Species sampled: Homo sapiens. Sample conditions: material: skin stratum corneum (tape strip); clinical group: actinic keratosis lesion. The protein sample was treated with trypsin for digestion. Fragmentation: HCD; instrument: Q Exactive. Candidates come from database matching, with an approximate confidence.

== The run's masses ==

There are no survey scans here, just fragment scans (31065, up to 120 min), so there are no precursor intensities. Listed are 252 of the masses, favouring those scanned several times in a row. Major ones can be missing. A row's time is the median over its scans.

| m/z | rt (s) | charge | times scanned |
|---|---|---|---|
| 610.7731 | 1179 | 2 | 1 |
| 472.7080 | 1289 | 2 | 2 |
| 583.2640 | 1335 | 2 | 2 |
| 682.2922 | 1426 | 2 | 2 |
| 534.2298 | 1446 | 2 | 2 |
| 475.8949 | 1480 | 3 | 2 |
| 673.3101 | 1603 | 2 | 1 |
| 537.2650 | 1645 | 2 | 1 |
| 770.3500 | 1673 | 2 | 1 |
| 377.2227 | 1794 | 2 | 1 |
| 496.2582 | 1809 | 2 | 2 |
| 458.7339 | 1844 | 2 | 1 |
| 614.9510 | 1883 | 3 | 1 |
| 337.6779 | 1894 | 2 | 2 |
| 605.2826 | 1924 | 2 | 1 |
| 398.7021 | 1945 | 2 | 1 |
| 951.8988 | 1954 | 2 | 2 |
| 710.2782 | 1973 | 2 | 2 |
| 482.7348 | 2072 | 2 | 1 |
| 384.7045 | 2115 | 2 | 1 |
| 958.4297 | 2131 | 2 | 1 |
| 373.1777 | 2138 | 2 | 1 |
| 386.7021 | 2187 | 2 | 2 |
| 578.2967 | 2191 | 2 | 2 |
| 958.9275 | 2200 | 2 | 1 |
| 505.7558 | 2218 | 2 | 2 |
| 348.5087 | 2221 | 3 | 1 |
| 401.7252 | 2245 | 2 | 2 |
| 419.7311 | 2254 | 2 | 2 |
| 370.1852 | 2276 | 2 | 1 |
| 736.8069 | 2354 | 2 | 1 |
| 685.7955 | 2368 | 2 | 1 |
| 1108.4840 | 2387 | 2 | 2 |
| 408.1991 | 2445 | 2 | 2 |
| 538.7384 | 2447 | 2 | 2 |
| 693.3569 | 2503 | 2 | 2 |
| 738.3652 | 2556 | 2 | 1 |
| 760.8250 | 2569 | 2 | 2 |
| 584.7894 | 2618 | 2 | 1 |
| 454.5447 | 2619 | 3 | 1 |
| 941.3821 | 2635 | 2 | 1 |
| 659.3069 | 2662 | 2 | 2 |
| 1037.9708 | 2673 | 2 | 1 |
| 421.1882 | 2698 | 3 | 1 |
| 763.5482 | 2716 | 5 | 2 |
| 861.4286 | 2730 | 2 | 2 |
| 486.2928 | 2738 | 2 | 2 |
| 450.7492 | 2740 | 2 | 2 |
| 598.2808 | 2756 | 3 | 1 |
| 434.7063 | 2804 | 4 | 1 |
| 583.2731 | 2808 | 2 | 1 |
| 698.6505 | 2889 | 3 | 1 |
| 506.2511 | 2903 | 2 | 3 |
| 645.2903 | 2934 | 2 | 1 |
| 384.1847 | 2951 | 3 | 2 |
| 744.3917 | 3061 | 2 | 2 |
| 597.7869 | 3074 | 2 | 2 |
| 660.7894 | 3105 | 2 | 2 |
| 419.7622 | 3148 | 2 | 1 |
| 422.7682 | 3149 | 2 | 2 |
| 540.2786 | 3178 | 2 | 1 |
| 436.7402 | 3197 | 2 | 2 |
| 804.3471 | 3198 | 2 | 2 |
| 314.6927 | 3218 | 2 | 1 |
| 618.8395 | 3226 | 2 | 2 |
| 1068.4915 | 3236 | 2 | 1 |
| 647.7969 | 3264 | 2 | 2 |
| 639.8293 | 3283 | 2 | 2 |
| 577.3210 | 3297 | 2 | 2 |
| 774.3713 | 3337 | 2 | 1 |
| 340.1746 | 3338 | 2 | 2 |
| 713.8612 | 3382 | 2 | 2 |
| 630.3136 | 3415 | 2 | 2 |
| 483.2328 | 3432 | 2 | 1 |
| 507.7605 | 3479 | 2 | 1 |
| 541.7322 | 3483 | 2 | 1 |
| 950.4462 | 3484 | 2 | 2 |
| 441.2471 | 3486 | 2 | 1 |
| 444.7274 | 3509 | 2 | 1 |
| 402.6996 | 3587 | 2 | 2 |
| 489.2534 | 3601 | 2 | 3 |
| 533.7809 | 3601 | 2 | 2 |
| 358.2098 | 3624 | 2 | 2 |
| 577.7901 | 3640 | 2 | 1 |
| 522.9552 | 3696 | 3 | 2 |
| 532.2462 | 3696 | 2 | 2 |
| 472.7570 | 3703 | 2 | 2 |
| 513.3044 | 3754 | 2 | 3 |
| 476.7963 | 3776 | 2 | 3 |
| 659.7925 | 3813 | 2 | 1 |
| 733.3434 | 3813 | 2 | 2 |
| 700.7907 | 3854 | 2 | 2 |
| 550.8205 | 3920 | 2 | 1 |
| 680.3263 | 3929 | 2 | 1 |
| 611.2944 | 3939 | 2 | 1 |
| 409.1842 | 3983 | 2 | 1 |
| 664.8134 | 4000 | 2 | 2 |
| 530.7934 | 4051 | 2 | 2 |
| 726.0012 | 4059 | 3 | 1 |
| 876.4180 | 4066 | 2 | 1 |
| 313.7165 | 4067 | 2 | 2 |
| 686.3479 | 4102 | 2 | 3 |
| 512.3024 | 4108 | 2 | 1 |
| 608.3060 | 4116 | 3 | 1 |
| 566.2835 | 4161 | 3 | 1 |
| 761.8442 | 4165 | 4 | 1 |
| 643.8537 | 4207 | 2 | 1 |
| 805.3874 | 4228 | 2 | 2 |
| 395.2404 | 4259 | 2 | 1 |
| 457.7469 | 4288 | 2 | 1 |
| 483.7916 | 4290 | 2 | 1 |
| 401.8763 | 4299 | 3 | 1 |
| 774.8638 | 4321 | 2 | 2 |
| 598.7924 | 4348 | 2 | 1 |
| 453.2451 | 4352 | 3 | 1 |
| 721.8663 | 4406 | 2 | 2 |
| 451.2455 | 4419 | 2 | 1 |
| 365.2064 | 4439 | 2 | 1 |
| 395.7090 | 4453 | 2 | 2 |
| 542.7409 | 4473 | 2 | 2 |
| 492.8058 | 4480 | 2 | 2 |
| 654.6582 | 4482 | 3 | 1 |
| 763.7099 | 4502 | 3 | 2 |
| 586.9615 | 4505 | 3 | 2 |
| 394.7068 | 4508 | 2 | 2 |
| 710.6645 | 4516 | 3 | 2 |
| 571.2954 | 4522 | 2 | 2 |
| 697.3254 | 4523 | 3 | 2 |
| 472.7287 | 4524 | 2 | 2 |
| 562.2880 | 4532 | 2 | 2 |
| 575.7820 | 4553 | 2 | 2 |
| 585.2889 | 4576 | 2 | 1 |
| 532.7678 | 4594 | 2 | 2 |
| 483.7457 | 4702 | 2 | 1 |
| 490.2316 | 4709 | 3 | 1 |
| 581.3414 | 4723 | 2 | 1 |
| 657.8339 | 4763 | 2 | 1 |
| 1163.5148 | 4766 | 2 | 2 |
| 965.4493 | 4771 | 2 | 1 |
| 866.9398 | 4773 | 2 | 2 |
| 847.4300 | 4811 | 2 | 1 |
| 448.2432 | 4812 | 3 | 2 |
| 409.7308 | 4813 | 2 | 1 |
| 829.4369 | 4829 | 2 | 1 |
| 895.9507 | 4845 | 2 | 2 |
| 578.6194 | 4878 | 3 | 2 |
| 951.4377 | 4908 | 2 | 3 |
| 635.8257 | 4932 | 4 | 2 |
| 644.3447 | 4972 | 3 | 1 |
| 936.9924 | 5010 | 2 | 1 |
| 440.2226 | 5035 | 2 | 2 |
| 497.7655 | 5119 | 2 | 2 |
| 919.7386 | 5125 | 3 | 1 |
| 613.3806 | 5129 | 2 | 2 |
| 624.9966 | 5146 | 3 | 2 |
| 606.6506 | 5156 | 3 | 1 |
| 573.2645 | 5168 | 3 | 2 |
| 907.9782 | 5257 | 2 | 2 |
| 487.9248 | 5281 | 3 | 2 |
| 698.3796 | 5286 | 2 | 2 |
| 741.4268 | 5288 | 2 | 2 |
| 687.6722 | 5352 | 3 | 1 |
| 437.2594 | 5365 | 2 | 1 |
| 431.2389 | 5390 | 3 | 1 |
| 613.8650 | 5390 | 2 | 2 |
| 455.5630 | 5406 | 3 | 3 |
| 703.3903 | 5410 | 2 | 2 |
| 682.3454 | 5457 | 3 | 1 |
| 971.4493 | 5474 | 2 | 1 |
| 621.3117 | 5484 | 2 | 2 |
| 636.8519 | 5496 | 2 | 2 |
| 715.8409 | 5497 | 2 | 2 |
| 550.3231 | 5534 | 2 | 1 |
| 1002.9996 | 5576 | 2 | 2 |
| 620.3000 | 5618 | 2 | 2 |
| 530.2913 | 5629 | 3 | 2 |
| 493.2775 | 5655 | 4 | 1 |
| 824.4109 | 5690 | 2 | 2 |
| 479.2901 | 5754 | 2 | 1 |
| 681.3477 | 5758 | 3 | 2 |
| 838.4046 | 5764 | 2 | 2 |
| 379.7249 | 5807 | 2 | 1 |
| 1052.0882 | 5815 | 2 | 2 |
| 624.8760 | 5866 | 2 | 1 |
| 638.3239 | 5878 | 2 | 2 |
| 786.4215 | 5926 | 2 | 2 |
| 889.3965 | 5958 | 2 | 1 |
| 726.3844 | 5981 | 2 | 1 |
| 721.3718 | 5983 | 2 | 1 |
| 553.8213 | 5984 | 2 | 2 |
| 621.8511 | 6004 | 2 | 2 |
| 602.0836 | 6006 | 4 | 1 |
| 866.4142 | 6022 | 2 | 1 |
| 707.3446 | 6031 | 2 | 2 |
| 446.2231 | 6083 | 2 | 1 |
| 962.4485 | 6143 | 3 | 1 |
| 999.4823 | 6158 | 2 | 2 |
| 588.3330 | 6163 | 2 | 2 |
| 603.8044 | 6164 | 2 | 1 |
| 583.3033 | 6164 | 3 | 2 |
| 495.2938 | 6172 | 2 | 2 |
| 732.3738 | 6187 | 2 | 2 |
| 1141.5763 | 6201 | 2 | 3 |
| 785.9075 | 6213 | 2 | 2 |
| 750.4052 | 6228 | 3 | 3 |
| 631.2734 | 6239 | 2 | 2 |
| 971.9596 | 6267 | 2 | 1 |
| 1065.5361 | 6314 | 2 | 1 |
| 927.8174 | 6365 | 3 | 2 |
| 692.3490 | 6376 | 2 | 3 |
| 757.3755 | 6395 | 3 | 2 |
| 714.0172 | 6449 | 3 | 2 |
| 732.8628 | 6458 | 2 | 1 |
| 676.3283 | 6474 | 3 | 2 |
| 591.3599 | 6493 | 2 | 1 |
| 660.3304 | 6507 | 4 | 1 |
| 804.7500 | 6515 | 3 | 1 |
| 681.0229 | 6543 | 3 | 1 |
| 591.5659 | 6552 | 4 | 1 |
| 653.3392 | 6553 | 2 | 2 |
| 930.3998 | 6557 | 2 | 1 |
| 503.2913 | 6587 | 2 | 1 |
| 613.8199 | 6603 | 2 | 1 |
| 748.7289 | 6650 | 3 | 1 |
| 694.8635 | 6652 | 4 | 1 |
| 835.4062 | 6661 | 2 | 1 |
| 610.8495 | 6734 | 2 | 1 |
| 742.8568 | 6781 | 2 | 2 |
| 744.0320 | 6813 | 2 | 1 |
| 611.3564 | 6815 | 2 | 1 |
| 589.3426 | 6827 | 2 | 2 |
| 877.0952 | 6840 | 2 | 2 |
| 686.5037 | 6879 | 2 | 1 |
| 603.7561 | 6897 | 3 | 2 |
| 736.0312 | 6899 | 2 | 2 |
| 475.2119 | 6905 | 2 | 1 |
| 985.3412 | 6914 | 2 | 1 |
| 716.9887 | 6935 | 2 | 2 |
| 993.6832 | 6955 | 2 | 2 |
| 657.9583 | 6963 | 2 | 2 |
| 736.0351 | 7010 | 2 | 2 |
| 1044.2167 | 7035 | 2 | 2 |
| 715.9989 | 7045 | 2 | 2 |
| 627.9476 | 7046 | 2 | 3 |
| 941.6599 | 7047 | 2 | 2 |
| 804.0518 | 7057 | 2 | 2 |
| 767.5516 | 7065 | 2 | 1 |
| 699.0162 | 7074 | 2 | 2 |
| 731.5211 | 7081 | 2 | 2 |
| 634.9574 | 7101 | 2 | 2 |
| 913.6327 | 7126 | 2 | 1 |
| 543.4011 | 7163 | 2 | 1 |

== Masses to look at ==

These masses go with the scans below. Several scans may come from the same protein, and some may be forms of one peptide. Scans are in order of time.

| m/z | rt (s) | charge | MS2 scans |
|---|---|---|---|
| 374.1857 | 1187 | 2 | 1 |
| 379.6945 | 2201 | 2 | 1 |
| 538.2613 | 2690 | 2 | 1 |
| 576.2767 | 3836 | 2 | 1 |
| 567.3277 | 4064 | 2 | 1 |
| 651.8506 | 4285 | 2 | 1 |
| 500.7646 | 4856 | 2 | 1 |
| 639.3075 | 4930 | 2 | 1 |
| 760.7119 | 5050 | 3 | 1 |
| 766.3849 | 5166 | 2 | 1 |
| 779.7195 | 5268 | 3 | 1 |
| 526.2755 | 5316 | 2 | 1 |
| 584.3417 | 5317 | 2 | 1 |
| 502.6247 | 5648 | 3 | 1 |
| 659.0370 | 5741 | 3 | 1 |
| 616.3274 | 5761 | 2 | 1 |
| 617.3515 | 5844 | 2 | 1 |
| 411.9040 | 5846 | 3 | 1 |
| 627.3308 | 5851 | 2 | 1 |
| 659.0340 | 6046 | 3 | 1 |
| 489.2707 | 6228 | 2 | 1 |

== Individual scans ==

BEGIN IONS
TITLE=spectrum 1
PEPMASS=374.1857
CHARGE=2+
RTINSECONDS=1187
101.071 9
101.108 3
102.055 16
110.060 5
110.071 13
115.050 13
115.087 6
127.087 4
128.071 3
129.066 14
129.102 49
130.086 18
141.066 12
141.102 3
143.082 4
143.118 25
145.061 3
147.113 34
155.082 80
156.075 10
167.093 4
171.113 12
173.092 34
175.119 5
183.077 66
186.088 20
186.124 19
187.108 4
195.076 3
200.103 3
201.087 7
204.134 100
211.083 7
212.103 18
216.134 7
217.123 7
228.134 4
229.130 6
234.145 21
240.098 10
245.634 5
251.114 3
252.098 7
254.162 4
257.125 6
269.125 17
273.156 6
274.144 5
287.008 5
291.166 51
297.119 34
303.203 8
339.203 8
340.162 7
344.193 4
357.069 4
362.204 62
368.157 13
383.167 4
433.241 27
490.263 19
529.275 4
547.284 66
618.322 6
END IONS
Ions assigned:
147.113	y1+
234.145	y2+
291.166	y3+
362.204	y4+
433.241	y5+
217.123	y5++
490.263	y6+
245.634	y6++
547.284	y7+
274.144	y7++
618.322	y8+
201.087	b2+
129.102	y1-H2O+
130.086	y1-NH3+
216.134	y2-H2O+
273.156	y3-H2O+
344.193	y4-H2O+
529.275	y7-H2O+
183.077	b2-H2O+
240.098	b3-H2O+
297.119	b4-H2O+
368.157	b5-H2O+
102.055	a1+
173.092	a2+
101.071	internal AG-CO
115.050	internal GG
115.087	internal AA-CO
129.066	internal AG
143.082	internal AA
145.061	internal GS
186.088	internal AGG
200.103	internal GAA
257.125	internal AGGA
101.108	imm. K
Candidate: EAGGAAGSK
Confidence: confident
Alternatives: none

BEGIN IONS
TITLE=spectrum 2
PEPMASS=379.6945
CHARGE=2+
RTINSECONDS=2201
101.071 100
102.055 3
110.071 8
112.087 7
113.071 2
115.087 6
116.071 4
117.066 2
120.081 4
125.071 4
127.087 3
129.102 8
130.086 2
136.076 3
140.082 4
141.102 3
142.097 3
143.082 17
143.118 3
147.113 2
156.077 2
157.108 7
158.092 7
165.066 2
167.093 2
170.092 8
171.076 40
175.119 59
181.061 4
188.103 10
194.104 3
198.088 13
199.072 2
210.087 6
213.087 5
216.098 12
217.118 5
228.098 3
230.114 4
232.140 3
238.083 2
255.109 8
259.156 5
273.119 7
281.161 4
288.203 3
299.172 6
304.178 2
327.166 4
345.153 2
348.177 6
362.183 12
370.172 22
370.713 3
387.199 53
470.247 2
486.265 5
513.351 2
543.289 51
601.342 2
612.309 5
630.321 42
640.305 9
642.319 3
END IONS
Ions assigned:
175.119	y1+
387.199	y3+
486.265	y4+
543.289	y5+
630.321	y6+
216.098	b2+
273.119	b3+
157.108	y1-H2O+
158.092	y1-NH3+
370.172	y3-NH3+
612.309	y6-H2O+
198.088	b2-H2O+
255.109	b3-H2O+
101.071	a1+
188.103	a2+
213.087	internal PD
112.087	imm. R-NH3
Candidate: [Carbamidomethyl]-ASGVPDR
Confidence: fairly confident
Alternatives: none

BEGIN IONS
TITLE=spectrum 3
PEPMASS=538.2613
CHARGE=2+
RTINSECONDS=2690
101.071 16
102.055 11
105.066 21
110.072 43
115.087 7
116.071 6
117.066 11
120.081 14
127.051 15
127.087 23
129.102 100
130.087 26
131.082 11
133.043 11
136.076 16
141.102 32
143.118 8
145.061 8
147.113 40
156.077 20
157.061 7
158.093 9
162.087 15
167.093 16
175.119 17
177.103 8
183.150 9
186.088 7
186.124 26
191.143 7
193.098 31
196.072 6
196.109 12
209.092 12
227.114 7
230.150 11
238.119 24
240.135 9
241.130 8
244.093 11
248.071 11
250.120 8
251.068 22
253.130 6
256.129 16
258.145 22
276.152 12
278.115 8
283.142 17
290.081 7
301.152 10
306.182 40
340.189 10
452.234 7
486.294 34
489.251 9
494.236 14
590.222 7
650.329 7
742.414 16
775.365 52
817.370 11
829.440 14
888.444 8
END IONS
Ions assigned:
147.113	y1+
276.152	y2+
486.294	y4+
775.365	y6+
452.234	y7++
301.152	b2+
590.222	b4+
129.102	y1-H2O+
130.087	y1-NH3+
258.145	y2-H2O+
283.142	b2-H2O+
145.061	a1+
340.189	internal EPL
102.055	imm. E
133.043	imm. C(cam)
Candidate: [Carbamidomethyl]-DKC[Carbamidomethyl]EPLEK
Confidence: fairly confident
Alternatives: D[Carbamidomethyl]KC[Carbamidomethyl]EPLEK - doubtful
The peaks do not settle the modification site.

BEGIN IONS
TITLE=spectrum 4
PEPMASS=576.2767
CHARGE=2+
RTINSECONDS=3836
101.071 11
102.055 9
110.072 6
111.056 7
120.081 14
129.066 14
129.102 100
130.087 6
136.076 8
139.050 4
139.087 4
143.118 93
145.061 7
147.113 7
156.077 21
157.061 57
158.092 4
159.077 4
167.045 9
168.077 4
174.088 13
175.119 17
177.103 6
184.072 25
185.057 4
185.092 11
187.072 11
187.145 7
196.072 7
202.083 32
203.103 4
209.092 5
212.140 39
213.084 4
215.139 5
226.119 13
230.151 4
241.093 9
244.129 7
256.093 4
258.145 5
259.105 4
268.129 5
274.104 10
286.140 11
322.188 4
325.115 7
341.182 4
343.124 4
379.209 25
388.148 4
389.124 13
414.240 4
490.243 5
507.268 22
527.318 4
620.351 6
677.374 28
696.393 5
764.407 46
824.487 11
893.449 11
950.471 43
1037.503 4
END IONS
Ions assigned:
175.119	y1+
322.188	y2+
379.209	y3+
507.268	y4+
620.351	y5+
677.374	y6+
764.407	y7+
893.449	y8+
950.471	y9+
1037.503	y10+
202.083	b2+
259.105	b3+
388.148	b4+
158.092	y1-NH3+
490.243	y4-NH3+
184.072	b2-H2O+
241.093	b3-H2O+
174.088	a2+
256.093	internal SGE-H2O
258.145	internal SGI
274.104	internal SGE
101.071	imm. Q
102.055	imm. E
120.081	imm. F
Candidate: [Carbamidomethyl]-GSGESGIQGFR
Confidence: fairly confident
Alternatives: none

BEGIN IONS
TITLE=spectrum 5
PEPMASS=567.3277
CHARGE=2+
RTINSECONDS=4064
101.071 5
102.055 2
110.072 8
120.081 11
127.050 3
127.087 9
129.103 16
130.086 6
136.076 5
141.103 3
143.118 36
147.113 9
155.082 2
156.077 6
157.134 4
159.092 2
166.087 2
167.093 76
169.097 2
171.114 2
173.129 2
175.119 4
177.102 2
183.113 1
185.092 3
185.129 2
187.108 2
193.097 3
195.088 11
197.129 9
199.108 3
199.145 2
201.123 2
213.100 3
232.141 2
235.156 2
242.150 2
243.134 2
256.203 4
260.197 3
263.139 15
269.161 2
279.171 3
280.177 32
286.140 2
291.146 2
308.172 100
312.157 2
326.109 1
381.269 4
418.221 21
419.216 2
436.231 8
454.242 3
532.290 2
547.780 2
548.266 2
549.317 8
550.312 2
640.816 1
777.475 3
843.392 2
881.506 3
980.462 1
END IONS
Ions assigned: none
Candidate: unassigned

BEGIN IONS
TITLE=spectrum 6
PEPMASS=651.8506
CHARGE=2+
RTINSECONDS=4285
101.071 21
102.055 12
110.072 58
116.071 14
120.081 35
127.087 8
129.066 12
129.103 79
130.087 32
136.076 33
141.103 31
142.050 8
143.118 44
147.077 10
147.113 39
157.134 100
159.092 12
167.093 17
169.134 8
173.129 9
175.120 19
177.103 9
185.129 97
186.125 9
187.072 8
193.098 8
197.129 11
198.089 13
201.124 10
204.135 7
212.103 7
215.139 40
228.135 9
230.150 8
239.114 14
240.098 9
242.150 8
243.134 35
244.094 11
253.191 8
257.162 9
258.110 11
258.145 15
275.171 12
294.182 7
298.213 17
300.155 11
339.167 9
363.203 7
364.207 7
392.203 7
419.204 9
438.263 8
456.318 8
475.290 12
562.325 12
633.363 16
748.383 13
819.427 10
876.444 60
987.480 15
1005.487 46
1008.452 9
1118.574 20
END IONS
Ions assigned:
147.113	y1+
275.171	y2+
475.290	y4+
562.325	y5+
633.363	y6+
748.383	y7+
819.427	y8+
876.444	y9+
1005.487	y10+
1118.574	y11+
185.129	b2+
298.213	b3+
129.103	y1-H2O+
130.087	y1-NH3+
257.162	y2-H2O+
258.145	y2-NH3+
987.480	y10-H2O+
157.134	a2+
129.066	internal GA
173.129	internal SL-CO
187.072	internal EG
201.124	internal SL
215.139	internal IE-CO
240.098	internal EGA-H2O
242.150	internal LQ
243.134	internal IE
244.094	internal GAD
258.110	internal EGA
300.155	internal IEG
101.071	imm. Q
102.055	imm. E
Candidate: AIIEGADASSLQK
Confidence: confident
Alternatives: none

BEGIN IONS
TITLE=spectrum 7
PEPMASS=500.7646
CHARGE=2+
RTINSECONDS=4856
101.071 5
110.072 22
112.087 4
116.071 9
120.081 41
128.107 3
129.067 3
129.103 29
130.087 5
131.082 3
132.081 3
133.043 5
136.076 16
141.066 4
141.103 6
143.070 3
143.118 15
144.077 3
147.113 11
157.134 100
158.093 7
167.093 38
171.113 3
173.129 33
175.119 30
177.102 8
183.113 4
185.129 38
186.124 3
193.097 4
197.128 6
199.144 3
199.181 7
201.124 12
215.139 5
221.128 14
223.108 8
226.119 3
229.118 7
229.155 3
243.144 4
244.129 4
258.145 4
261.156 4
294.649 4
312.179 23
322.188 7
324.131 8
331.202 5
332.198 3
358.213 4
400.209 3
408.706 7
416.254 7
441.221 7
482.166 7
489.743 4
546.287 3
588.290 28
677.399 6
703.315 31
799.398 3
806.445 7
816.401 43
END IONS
Ions assigned:
175.119	y1+
322.188	y2+
677.399	y5+
806.445	y6+
324.131	b2+
158.093	y1-NH3+
167.093	a1+
110.072	imm. H
112.087	imm. R-NH3
120.081	imm. F
Candidate: [Carbamidomethyl]-HELIEFR
Confidence: doubtful
Alternatives: H[Carbamidomethyl]ELIEFR - doubtful
The peaks do not settle the modification site.

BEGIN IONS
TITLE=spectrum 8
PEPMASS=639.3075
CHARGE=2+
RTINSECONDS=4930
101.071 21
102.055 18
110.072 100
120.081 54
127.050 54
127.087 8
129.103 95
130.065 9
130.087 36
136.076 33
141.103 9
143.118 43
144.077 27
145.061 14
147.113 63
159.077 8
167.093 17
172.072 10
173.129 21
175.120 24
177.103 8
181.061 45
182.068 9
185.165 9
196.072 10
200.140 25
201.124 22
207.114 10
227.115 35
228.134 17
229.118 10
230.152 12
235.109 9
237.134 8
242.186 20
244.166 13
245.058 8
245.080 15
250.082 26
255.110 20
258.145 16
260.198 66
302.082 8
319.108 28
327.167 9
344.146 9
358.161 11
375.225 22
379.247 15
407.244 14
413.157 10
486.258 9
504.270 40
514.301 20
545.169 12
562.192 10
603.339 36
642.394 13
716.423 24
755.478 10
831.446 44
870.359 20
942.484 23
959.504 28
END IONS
Ions assigned:
147.113	y1+
260.198	y2+
375.225	y3+
504.270	y4+
603.339	y5+
716.423	y6+
831.446	y7+
959.504	y8+
172.072	b1+
319.108	b2+
562.192	b4+
129.103	y1-H2O+
130.087	y1-NH3+
242.186	y2-H2O+
486.258	y4-H2O+
942.484	y8-NH3+
255.110	b2-CH4SO+
302.082	b2-NH3+
545.169	b4-NH3+
144.077	a1+
344.146	internal VED
358.161	internal EDL
101.071	imm. Q
102.055	imm. E
Candidate: [Carbamidomethyl]-NM[Oxidation]QDLVEDLK
Confidence: fairly confident
Alternatives: none

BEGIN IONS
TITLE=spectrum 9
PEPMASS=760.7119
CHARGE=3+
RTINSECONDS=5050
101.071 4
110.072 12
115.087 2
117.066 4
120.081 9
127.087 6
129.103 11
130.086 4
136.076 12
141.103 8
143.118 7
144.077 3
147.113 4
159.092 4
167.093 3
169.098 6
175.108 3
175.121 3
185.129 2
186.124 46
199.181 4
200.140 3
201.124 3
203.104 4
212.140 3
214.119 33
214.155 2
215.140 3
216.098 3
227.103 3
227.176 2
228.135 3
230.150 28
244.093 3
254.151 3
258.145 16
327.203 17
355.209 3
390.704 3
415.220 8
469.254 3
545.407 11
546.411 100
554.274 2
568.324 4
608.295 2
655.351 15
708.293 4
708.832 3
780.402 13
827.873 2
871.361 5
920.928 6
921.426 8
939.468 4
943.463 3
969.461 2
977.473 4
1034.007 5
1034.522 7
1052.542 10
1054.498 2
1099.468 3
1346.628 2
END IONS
Ions assigned:
147.113	y1+
355.209	y3+
469.254	y4+
568.324	y5+
780.402	y7+
390.704	y7++
943.463	y8+
1346.628	y12+
920.928	y16++
977.473	y17++
1034.007	y18++
214.119	b2+
327.203	b3+
129.103	y1-H2O+
130.086	y1-NH3+
200.140	y2-H2O+
201.124	y2-NH3+
1054.498	y9-NH3+
186.124	a2+
101.071	imm. Q
110.072	imm. H
136.076	imm. Y
159.092	imm. W
921.426	y16++ 13C
Candidate: NVIIWGNHSSTQYPDVNHAK
Confidence: confident
Alternatives: none

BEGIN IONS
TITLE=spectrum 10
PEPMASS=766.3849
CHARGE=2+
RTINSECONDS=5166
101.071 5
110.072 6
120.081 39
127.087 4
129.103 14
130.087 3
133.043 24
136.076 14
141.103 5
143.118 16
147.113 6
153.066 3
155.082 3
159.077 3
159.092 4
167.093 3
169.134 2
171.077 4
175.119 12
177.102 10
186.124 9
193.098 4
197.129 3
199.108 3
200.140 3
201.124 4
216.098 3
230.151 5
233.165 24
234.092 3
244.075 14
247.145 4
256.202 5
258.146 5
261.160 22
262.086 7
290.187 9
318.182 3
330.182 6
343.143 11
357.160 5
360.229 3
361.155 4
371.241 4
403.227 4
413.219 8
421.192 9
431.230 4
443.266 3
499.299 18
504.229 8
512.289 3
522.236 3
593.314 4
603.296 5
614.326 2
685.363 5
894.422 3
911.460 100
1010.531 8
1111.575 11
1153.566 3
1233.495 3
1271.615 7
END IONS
Ions assigned:
175.119	y1+
371.241	y3+
499.299	y4+
614.326	y5+
685.363	y6+
911.460	y8+
1010.531	y9+
1111.575	y10+
1271.615	y11+
261.160	b2+
421.192	b3+
522.236	b4+
504.229	b4-H2O+
603.296	b5-H2O+
233.165	a2+
169.134	internal VP-CO
197.129	internal VP
201.124	internal TV
234.092	internal C[Carbamidomethyl]T-CO
244.075	internal C[Carbamidomethyl]T-H2O
262.086	internal C[Carbamidomethyl]T
343.143	internal C[Carbamidomethyl]TV-H2O
361.155	internal C[Carbamidomethyl]TV
101.071	imm. Q
120.081	imm. F
133.043	imm. C(cam)
Candidate: FLC[Carbamidomethyl]TVPEADQPVR
Confidence: confident
Alternatives: none

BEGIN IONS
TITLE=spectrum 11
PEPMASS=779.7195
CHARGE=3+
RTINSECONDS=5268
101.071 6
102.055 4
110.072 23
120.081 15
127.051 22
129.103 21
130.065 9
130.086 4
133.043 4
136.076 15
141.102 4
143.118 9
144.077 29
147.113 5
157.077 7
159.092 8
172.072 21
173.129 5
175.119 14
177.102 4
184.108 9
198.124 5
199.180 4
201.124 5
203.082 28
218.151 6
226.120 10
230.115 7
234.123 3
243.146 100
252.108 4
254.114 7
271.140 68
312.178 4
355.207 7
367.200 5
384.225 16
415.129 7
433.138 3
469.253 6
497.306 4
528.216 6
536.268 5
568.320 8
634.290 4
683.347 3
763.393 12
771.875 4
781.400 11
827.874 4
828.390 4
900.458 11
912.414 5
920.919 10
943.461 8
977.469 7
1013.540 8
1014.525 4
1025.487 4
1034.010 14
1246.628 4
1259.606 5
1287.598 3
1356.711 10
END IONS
Compared with scan 9, this peptide measures about 57.02 Da heavier. The peaks in common include that scan's y1+, y3+, y4+, y5+, y8+, y16++, y17++ and y18++. Moved by the same mass: that scan's b2+ to 271.140, b3+ to 384.225.
Ions assigned:
147.113	y1+
218.151	y2+
355.207	y3+
469.253	y4+
568.320	y5+
683.347	y6+
943.461	y8+
536.268	y9++
1259.606	y11+
827.874	y15++
920.919	y16++
977.469	y17++
1034.010	y18++
172.072	b1+
271.140	b2+
384.225	b3+
497.306	b4+
129.103	y1-H2O+
130.086	y1-NH3+
201.124	y2-NH3+
912.414	y16-NH3++
1025.487	y18-NH3++
254.114	b2-NH3+
367.200	b3-NH3+
144.077	a1+
243.146	a2+
230.115	internal TQ
252.108	internal NH
101.071	imm. Q
110.072	imm. H
136.076	imm. Y
159.092	imm. W
Candidate: [Carbamidomethyl]-NVIIWGNHSSTQYPDVNHAK
Confidence: fairly confident
Alternatives: none

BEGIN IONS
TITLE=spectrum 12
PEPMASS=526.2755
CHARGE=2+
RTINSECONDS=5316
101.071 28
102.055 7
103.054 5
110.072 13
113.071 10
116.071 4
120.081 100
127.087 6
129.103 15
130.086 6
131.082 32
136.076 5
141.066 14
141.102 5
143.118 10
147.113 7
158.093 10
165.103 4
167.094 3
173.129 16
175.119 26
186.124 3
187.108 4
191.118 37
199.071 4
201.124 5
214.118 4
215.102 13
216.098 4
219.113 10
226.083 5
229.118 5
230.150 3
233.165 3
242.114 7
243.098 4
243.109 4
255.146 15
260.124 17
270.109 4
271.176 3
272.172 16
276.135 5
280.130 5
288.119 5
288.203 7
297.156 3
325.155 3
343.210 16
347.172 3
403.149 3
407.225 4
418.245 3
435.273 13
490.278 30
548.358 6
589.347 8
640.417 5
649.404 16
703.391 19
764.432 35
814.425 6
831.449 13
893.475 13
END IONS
Ions assigned:
175.119	y1+
288.203	y2+
435.273	y3+
548.358	y4+
649.404	y5+
764.432	y6+
893.475	y7+
288.119	b2+
403.149	b3+
158.093	y1-NH3+
271.176	y2-NH3+
418.245	y3-NH3+
270.109	b2-H2O+
131.082	a1+
260.124	a2+
102.055	imm. E
120.081	imm. F
Candidate: [Carbamidomethyl]-TEDTIFLR
Confidence: fairly confident
Alternatives: none

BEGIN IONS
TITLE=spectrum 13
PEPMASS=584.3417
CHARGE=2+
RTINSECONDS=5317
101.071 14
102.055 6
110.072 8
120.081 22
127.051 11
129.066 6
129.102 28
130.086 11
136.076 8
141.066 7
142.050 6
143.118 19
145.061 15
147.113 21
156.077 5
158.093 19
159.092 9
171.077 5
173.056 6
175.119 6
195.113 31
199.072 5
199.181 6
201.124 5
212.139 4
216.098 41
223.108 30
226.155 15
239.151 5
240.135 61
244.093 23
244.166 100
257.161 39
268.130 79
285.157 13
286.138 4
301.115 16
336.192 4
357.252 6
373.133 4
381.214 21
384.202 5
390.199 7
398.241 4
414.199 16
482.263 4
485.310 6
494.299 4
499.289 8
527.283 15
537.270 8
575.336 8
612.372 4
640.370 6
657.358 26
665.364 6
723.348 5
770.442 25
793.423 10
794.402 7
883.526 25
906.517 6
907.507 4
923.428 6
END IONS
Ions assigned: none
Candidate: unassigned

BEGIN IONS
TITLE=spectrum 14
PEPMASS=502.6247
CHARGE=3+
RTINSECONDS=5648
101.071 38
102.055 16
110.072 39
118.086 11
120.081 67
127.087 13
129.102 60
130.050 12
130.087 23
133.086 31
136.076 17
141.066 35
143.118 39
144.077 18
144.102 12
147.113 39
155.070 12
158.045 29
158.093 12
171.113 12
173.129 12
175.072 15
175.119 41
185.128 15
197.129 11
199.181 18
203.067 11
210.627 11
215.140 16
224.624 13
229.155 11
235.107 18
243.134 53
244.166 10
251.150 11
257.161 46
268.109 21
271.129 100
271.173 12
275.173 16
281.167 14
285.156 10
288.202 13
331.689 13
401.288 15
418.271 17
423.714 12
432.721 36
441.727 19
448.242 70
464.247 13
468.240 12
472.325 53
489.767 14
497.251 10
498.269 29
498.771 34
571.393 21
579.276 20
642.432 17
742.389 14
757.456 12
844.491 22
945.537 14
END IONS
Ions assigned:
175.119	y1+
288.202	y2+
401.288	y3+
472.325	y4+
571.393	y5+
642.432	y6+
757.456	y7+
844.491	y8+
945.537	y9+
448.242	b3+
224.624	b3++
281.167	b4++
331.689	b5++
432.721	b7++
468.240	b8++
158.093	y1-NH3+
271.173	y2-NH3+
423.714	b7-H2O++
110.072	imm. H
Candidate: [Carbamidomethyl]-RPHLTSDAVALLR
Confidence: tentative
Alternatives: RPH[Carbamidomethyl]LTSDAVALLR - doubtful
The peaks do not settle the modification site.

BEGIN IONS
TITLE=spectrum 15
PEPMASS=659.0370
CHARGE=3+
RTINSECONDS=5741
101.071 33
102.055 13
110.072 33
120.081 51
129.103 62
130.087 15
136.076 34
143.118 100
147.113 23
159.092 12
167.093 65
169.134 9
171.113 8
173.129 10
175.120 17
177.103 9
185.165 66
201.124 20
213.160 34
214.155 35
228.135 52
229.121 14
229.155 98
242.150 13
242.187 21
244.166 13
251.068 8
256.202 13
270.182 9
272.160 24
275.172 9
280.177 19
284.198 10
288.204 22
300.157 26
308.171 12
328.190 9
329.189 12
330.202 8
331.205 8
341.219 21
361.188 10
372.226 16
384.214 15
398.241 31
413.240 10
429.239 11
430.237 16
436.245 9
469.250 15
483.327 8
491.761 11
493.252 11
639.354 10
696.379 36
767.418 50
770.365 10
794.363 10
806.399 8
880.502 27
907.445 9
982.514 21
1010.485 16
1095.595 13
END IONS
Ions assigned:
147.113	y1+
275.172	y3+
469.250	y4+
639.354	y6+
696.379	y7+
767.418	y8+
384.214	y8++
880.502	y9+
213.160	b2+
982.514	b8+
491.761	b8++
1095.595	b9+
129.103	y1-H2O+
130.087	y1-NH3+
185.165	a2+
228.135	internal GGL
242.150	internal LAG
101.071	imm. Q
110.072	imm. H
136.076	imm. Y
Candidate: VLYLHNNQLLAGGLH[Carbamidomethyl]AGK
Confidence: fairly confident
Alternatives: none

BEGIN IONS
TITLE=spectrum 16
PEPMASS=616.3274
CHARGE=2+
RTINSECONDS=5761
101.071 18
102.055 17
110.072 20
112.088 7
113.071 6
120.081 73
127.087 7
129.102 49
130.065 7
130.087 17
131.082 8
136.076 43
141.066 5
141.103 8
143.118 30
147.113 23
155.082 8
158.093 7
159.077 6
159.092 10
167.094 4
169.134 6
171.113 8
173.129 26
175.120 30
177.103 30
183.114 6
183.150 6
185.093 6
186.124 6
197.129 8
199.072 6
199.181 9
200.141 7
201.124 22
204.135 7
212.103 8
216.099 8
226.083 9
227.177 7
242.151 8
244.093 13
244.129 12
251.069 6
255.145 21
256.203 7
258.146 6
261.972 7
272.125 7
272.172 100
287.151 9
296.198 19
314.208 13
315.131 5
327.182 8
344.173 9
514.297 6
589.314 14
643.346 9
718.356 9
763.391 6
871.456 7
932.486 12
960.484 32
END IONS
Ions assigned:
175.120	y1+
272.172	y2+
514.297	y4+
643.346	y5+
871.456	y7+
589.314	b4+
718.356	b5+
960.484	b7+
158.093	y1-NH3+
255.145	y2-NH3+
344.173	b2-NH3+
177.103	a1+
932.486	a7+
102.055	imm. E
112.088	imm. R-NH3
120.081	imm. F
Candidate: [Carbamidomethyl]-FRIDELEPR
Confidence: leaning
Alternatives: none

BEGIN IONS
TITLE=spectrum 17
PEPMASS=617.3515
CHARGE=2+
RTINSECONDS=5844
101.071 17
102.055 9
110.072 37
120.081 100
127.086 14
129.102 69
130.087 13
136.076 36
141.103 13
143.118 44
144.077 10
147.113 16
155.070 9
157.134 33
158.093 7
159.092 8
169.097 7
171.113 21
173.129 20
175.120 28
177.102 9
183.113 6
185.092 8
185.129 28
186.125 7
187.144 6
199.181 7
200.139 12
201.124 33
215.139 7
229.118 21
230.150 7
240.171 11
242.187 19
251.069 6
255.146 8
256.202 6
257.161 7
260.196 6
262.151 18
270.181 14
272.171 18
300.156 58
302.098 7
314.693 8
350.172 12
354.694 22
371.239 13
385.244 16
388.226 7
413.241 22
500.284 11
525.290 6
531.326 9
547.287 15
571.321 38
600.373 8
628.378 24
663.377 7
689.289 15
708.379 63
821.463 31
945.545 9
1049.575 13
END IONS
Ions assigned:
175.120	y1+
272.171	y2+
371.239	y3+
500.284	y4+
571.321	y5+
708.379	y6+
354.694	y6++
821.463	y7+
1049.575	y9+
525.290	y9++
185.129	b2+
300.156	b3+
413.241	b4+
663.377	b6+
158.093	y1-NH3+
255.146	y2-NH3+
157.134	a2+
385.244	a4+
102.055	imm. E
110.072	imm. H
Candidate: ALDILHAEVPR
Confidence: confident
Alternatives: none

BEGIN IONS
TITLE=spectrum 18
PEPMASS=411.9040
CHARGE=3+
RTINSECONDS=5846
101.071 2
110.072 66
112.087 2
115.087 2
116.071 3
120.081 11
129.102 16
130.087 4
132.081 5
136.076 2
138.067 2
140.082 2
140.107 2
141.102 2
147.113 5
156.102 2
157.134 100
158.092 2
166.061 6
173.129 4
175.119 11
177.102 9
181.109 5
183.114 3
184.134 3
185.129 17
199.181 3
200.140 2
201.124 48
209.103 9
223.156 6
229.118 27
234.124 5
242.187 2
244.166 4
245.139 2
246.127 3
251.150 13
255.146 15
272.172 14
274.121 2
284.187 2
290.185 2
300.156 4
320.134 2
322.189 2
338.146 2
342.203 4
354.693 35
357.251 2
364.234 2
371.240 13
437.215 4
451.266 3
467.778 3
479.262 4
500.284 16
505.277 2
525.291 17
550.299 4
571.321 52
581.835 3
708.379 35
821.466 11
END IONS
Same neutral mass as scan 17, at another charge and at about the same time. Shared peaks include that scan's y2+, y3+, y4+, y5+, y6+, y6++, y7+ and y9++.
Ions assigned:
175.119	y1+
272.172	y2+
371.240	y3+
500.284	y4+
571.321	y5+
708.379	y6+
354.693	y6++
821.466	y7+
467.778	y8++
525.291	y9++
581.835	y10++
185.129	b2+
300.156	b3+
158.092	y1-NH3+
255.146	y2-NH3+
157.134	a2+
181.109	internal HA-CO
201.124	internal LD-CO
209.103	internal HA
223.156	internal LH-CO
229.118	internal LD
251.150	internal LH
320.134	internal HAE-H2O
322.189	internal LHA
338.146	internal HAE
342.203	internal LDI
364.234	internal ILH
437.215	internal HAEV
479.262	internal DILH
110.072	imm. H
112.087	imm. R-NH3
Candidate: ALDILHAEVPR
Confidence: confident
Alternatives: none

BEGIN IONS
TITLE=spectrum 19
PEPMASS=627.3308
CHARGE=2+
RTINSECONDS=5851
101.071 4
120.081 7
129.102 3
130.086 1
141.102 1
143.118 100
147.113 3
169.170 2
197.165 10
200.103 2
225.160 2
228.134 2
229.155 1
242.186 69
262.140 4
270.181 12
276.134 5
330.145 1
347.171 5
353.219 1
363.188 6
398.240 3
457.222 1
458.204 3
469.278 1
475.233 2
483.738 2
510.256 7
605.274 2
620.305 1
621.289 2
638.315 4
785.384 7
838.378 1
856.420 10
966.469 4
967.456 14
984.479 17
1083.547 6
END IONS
Ions assigned:
147.113	y1+
262.140	y2+
363.188	y3+
510.256	y4+
638.315	y5+
785.384	y6+
856.420	y7+
984.479	y8+
1083.547	y9+
270.181	b2+
398.240	b3+
469.278	b4+
129.102	y1-H2O+
130.086	y1-NH3+
620.305	y5-H2O+
621.289	y5-NH3+
966.469	y8-H2O+
967.456	y8-NH3+
483.738	y8-H2O++
143.118	a1+
242.186	a2+
200.103	internal QA
228.134	internal VQ
276.134	internal FQ
347.171	internal QAF
475.233	internal QAFQ
101.071	imm. Q
120.081	imm. F
Candidate: [Carbamidomethyl]-LVQAFQFTDK
Confidence: fairly confident
Alternatives: none

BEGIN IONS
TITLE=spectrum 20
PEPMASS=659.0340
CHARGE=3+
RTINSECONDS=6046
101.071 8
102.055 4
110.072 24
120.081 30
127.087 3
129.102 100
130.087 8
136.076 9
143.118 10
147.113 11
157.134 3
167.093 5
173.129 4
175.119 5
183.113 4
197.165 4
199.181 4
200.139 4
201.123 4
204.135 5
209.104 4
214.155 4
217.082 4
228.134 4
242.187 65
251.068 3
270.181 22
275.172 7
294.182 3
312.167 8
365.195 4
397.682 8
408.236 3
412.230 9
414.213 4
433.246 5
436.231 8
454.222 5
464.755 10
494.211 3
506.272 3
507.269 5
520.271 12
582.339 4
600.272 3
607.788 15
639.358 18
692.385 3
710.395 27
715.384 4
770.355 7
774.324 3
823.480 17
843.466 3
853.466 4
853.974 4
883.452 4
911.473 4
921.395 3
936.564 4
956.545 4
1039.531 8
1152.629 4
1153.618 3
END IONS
Ions assigned:
147.113	y1+
204.135	y2+
275.172	y3+
412.230	y4+
582.339	y6+
639.358	y7+
710.395	y8+
823.480	y9+
936.564	y10+
715.384	y14++
853.466	y16++
270.181	b2+
433.246	b3+
911.473	b7+
1039.531	b8+
520.271	b8++
1152.629	b9+
130.087	y1-NH3+
129.102	a1+
242.187	a2+
209.104	internal HA
228.134	internal GGL
365.195	internal LHN
414.213	internal YLH
494.211	internal HNNQ
101.071	imm. Q
110.072	imm. H
136.076	imm. Y
853.974	y16++ 13C
Candidate: [Carbamidomethyl]-VLYLHNNQLLAGGLHAGK
Confidence: leaning
Alternatives: none

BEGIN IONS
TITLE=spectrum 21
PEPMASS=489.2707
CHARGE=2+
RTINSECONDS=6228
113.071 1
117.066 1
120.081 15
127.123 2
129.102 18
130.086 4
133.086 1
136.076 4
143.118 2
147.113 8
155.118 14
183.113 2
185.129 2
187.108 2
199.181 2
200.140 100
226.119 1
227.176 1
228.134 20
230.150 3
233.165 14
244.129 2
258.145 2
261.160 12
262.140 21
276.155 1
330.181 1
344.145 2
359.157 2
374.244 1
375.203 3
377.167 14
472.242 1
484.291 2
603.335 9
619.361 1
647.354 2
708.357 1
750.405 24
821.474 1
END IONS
Ions assigned:
147.113	y1+
262.140	y2+
377.167	y3+
603.335	y5+
750.405	y6+
228.134	b2+
375.203	b3+
129.102	y1-H2O+
130.086	y1-NH3+
244.129	y2-H2O+
359.157	y3-H2O+
472.242	y4-H2O+
200.140	a2+
199.181	internal II-CO
227.176	internal II
233.165	internal LF-CO
261.160	internal LF
344.145	internal IDD
374.244	internal LFI
120.081	imm. F
Candidate: [Carbamidomethyl]-GLFIIDDK
Confidence: leaning
Alternatives: none

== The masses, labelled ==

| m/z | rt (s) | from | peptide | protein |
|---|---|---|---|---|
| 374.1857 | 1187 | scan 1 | EAGGAAGSK | DMKN |
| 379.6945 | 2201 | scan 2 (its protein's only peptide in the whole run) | [Carbamidomethyl]-ASGVPDR | IGKV2D-28 (or a close relative) (rests on one peptide) |
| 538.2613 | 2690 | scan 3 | [Carbamidomethyl]-DKC[Carbamidomethyl]EPLEK (site uncertain) | ORM1 (or a close relative) |
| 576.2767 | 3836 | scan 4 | [Carbamidomethyl]-GSGESGIQGFR | a variant or close relative of DMKN |
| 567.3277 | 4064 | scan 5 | no label | - |
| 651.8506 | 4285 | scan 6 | AIIEGADASSLQK | DMKN |
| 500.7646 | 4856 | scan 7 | [Carbamidomethyl]-HELIEFR (only a guess) | CLTC, if the peptide is right |
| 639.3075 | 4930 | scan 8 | [Carbamidomethyl]-NM[Oxidation]QDLVEDLK | KRT6C (or a close relative) |
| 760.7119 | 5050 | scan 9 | NVIIWGNHSSTQYPDVNHAK | MDH1 |
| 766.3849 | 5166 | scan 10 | FLC[Carbamidomethyl]TVPEADQPVR | IL36RN |
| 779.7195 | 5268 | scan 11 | [Carbamidomethyl]-NVIIWGNHSSTQYPDVNHAK | MDH1 |
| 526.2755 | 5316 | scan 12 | [Carbamidomethyl]-TEDTIFLR | ORM1 (or a close relative) |
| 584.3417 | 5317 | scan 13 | no label | - |
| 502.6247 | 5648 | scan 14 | [Carbamidomethyl]-RPHLTSDAVALLR (uncertain) | EPS8L1, if the peptide is right |
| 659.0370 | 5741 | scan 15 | VLYLHNNQLLAGGLH[Carbamidomethyl]AGK | IL36RN |
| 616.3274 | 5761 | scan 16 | [Carbamidomethyl]-FRIDELEPR (uncertain) | GANAB, if the peptide is right |
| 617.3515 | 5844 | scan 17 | ALDILHAEVPR | PLB1 |
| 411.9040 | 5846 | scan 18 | ALDILHAEVPR | PLB1 |
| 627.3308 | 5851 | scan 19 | [Carbamidomethyl]-LVQAFQFTDK | PRDX1 |
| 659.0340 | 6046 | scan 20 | [Carbamidomethyl]-VLYLHNNQLLAGGLHAGK (uncertain) | IL36RN, if the peptide is right |
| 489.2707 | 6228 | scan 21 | [Carbamidomethyl]-GLFIIDDK (uncertain) | PRDX1 (or a close relative), if the peptide is right |

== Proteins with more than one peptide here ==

- Scans 1, 4 and 6: 3 peptides of Dermokine (DMKN, Q6E0U4) or of its close relatives.
- Scans 3 and 12: 2 peptides of Alpha-1-acid glycoprotein 1 (ORM1, P02763). These scans cover residues 74-81 and 181-188 of its 201 residues. Each could also come from a close relative.
- Scans 10 and 15: 2 peptides of Interleukin-36 receptor antagonist protein (IL36RN, Q9UBH0). These scans cover residues 18-35 and 120-132 of its 155 residues. Scan 20 may belong here too.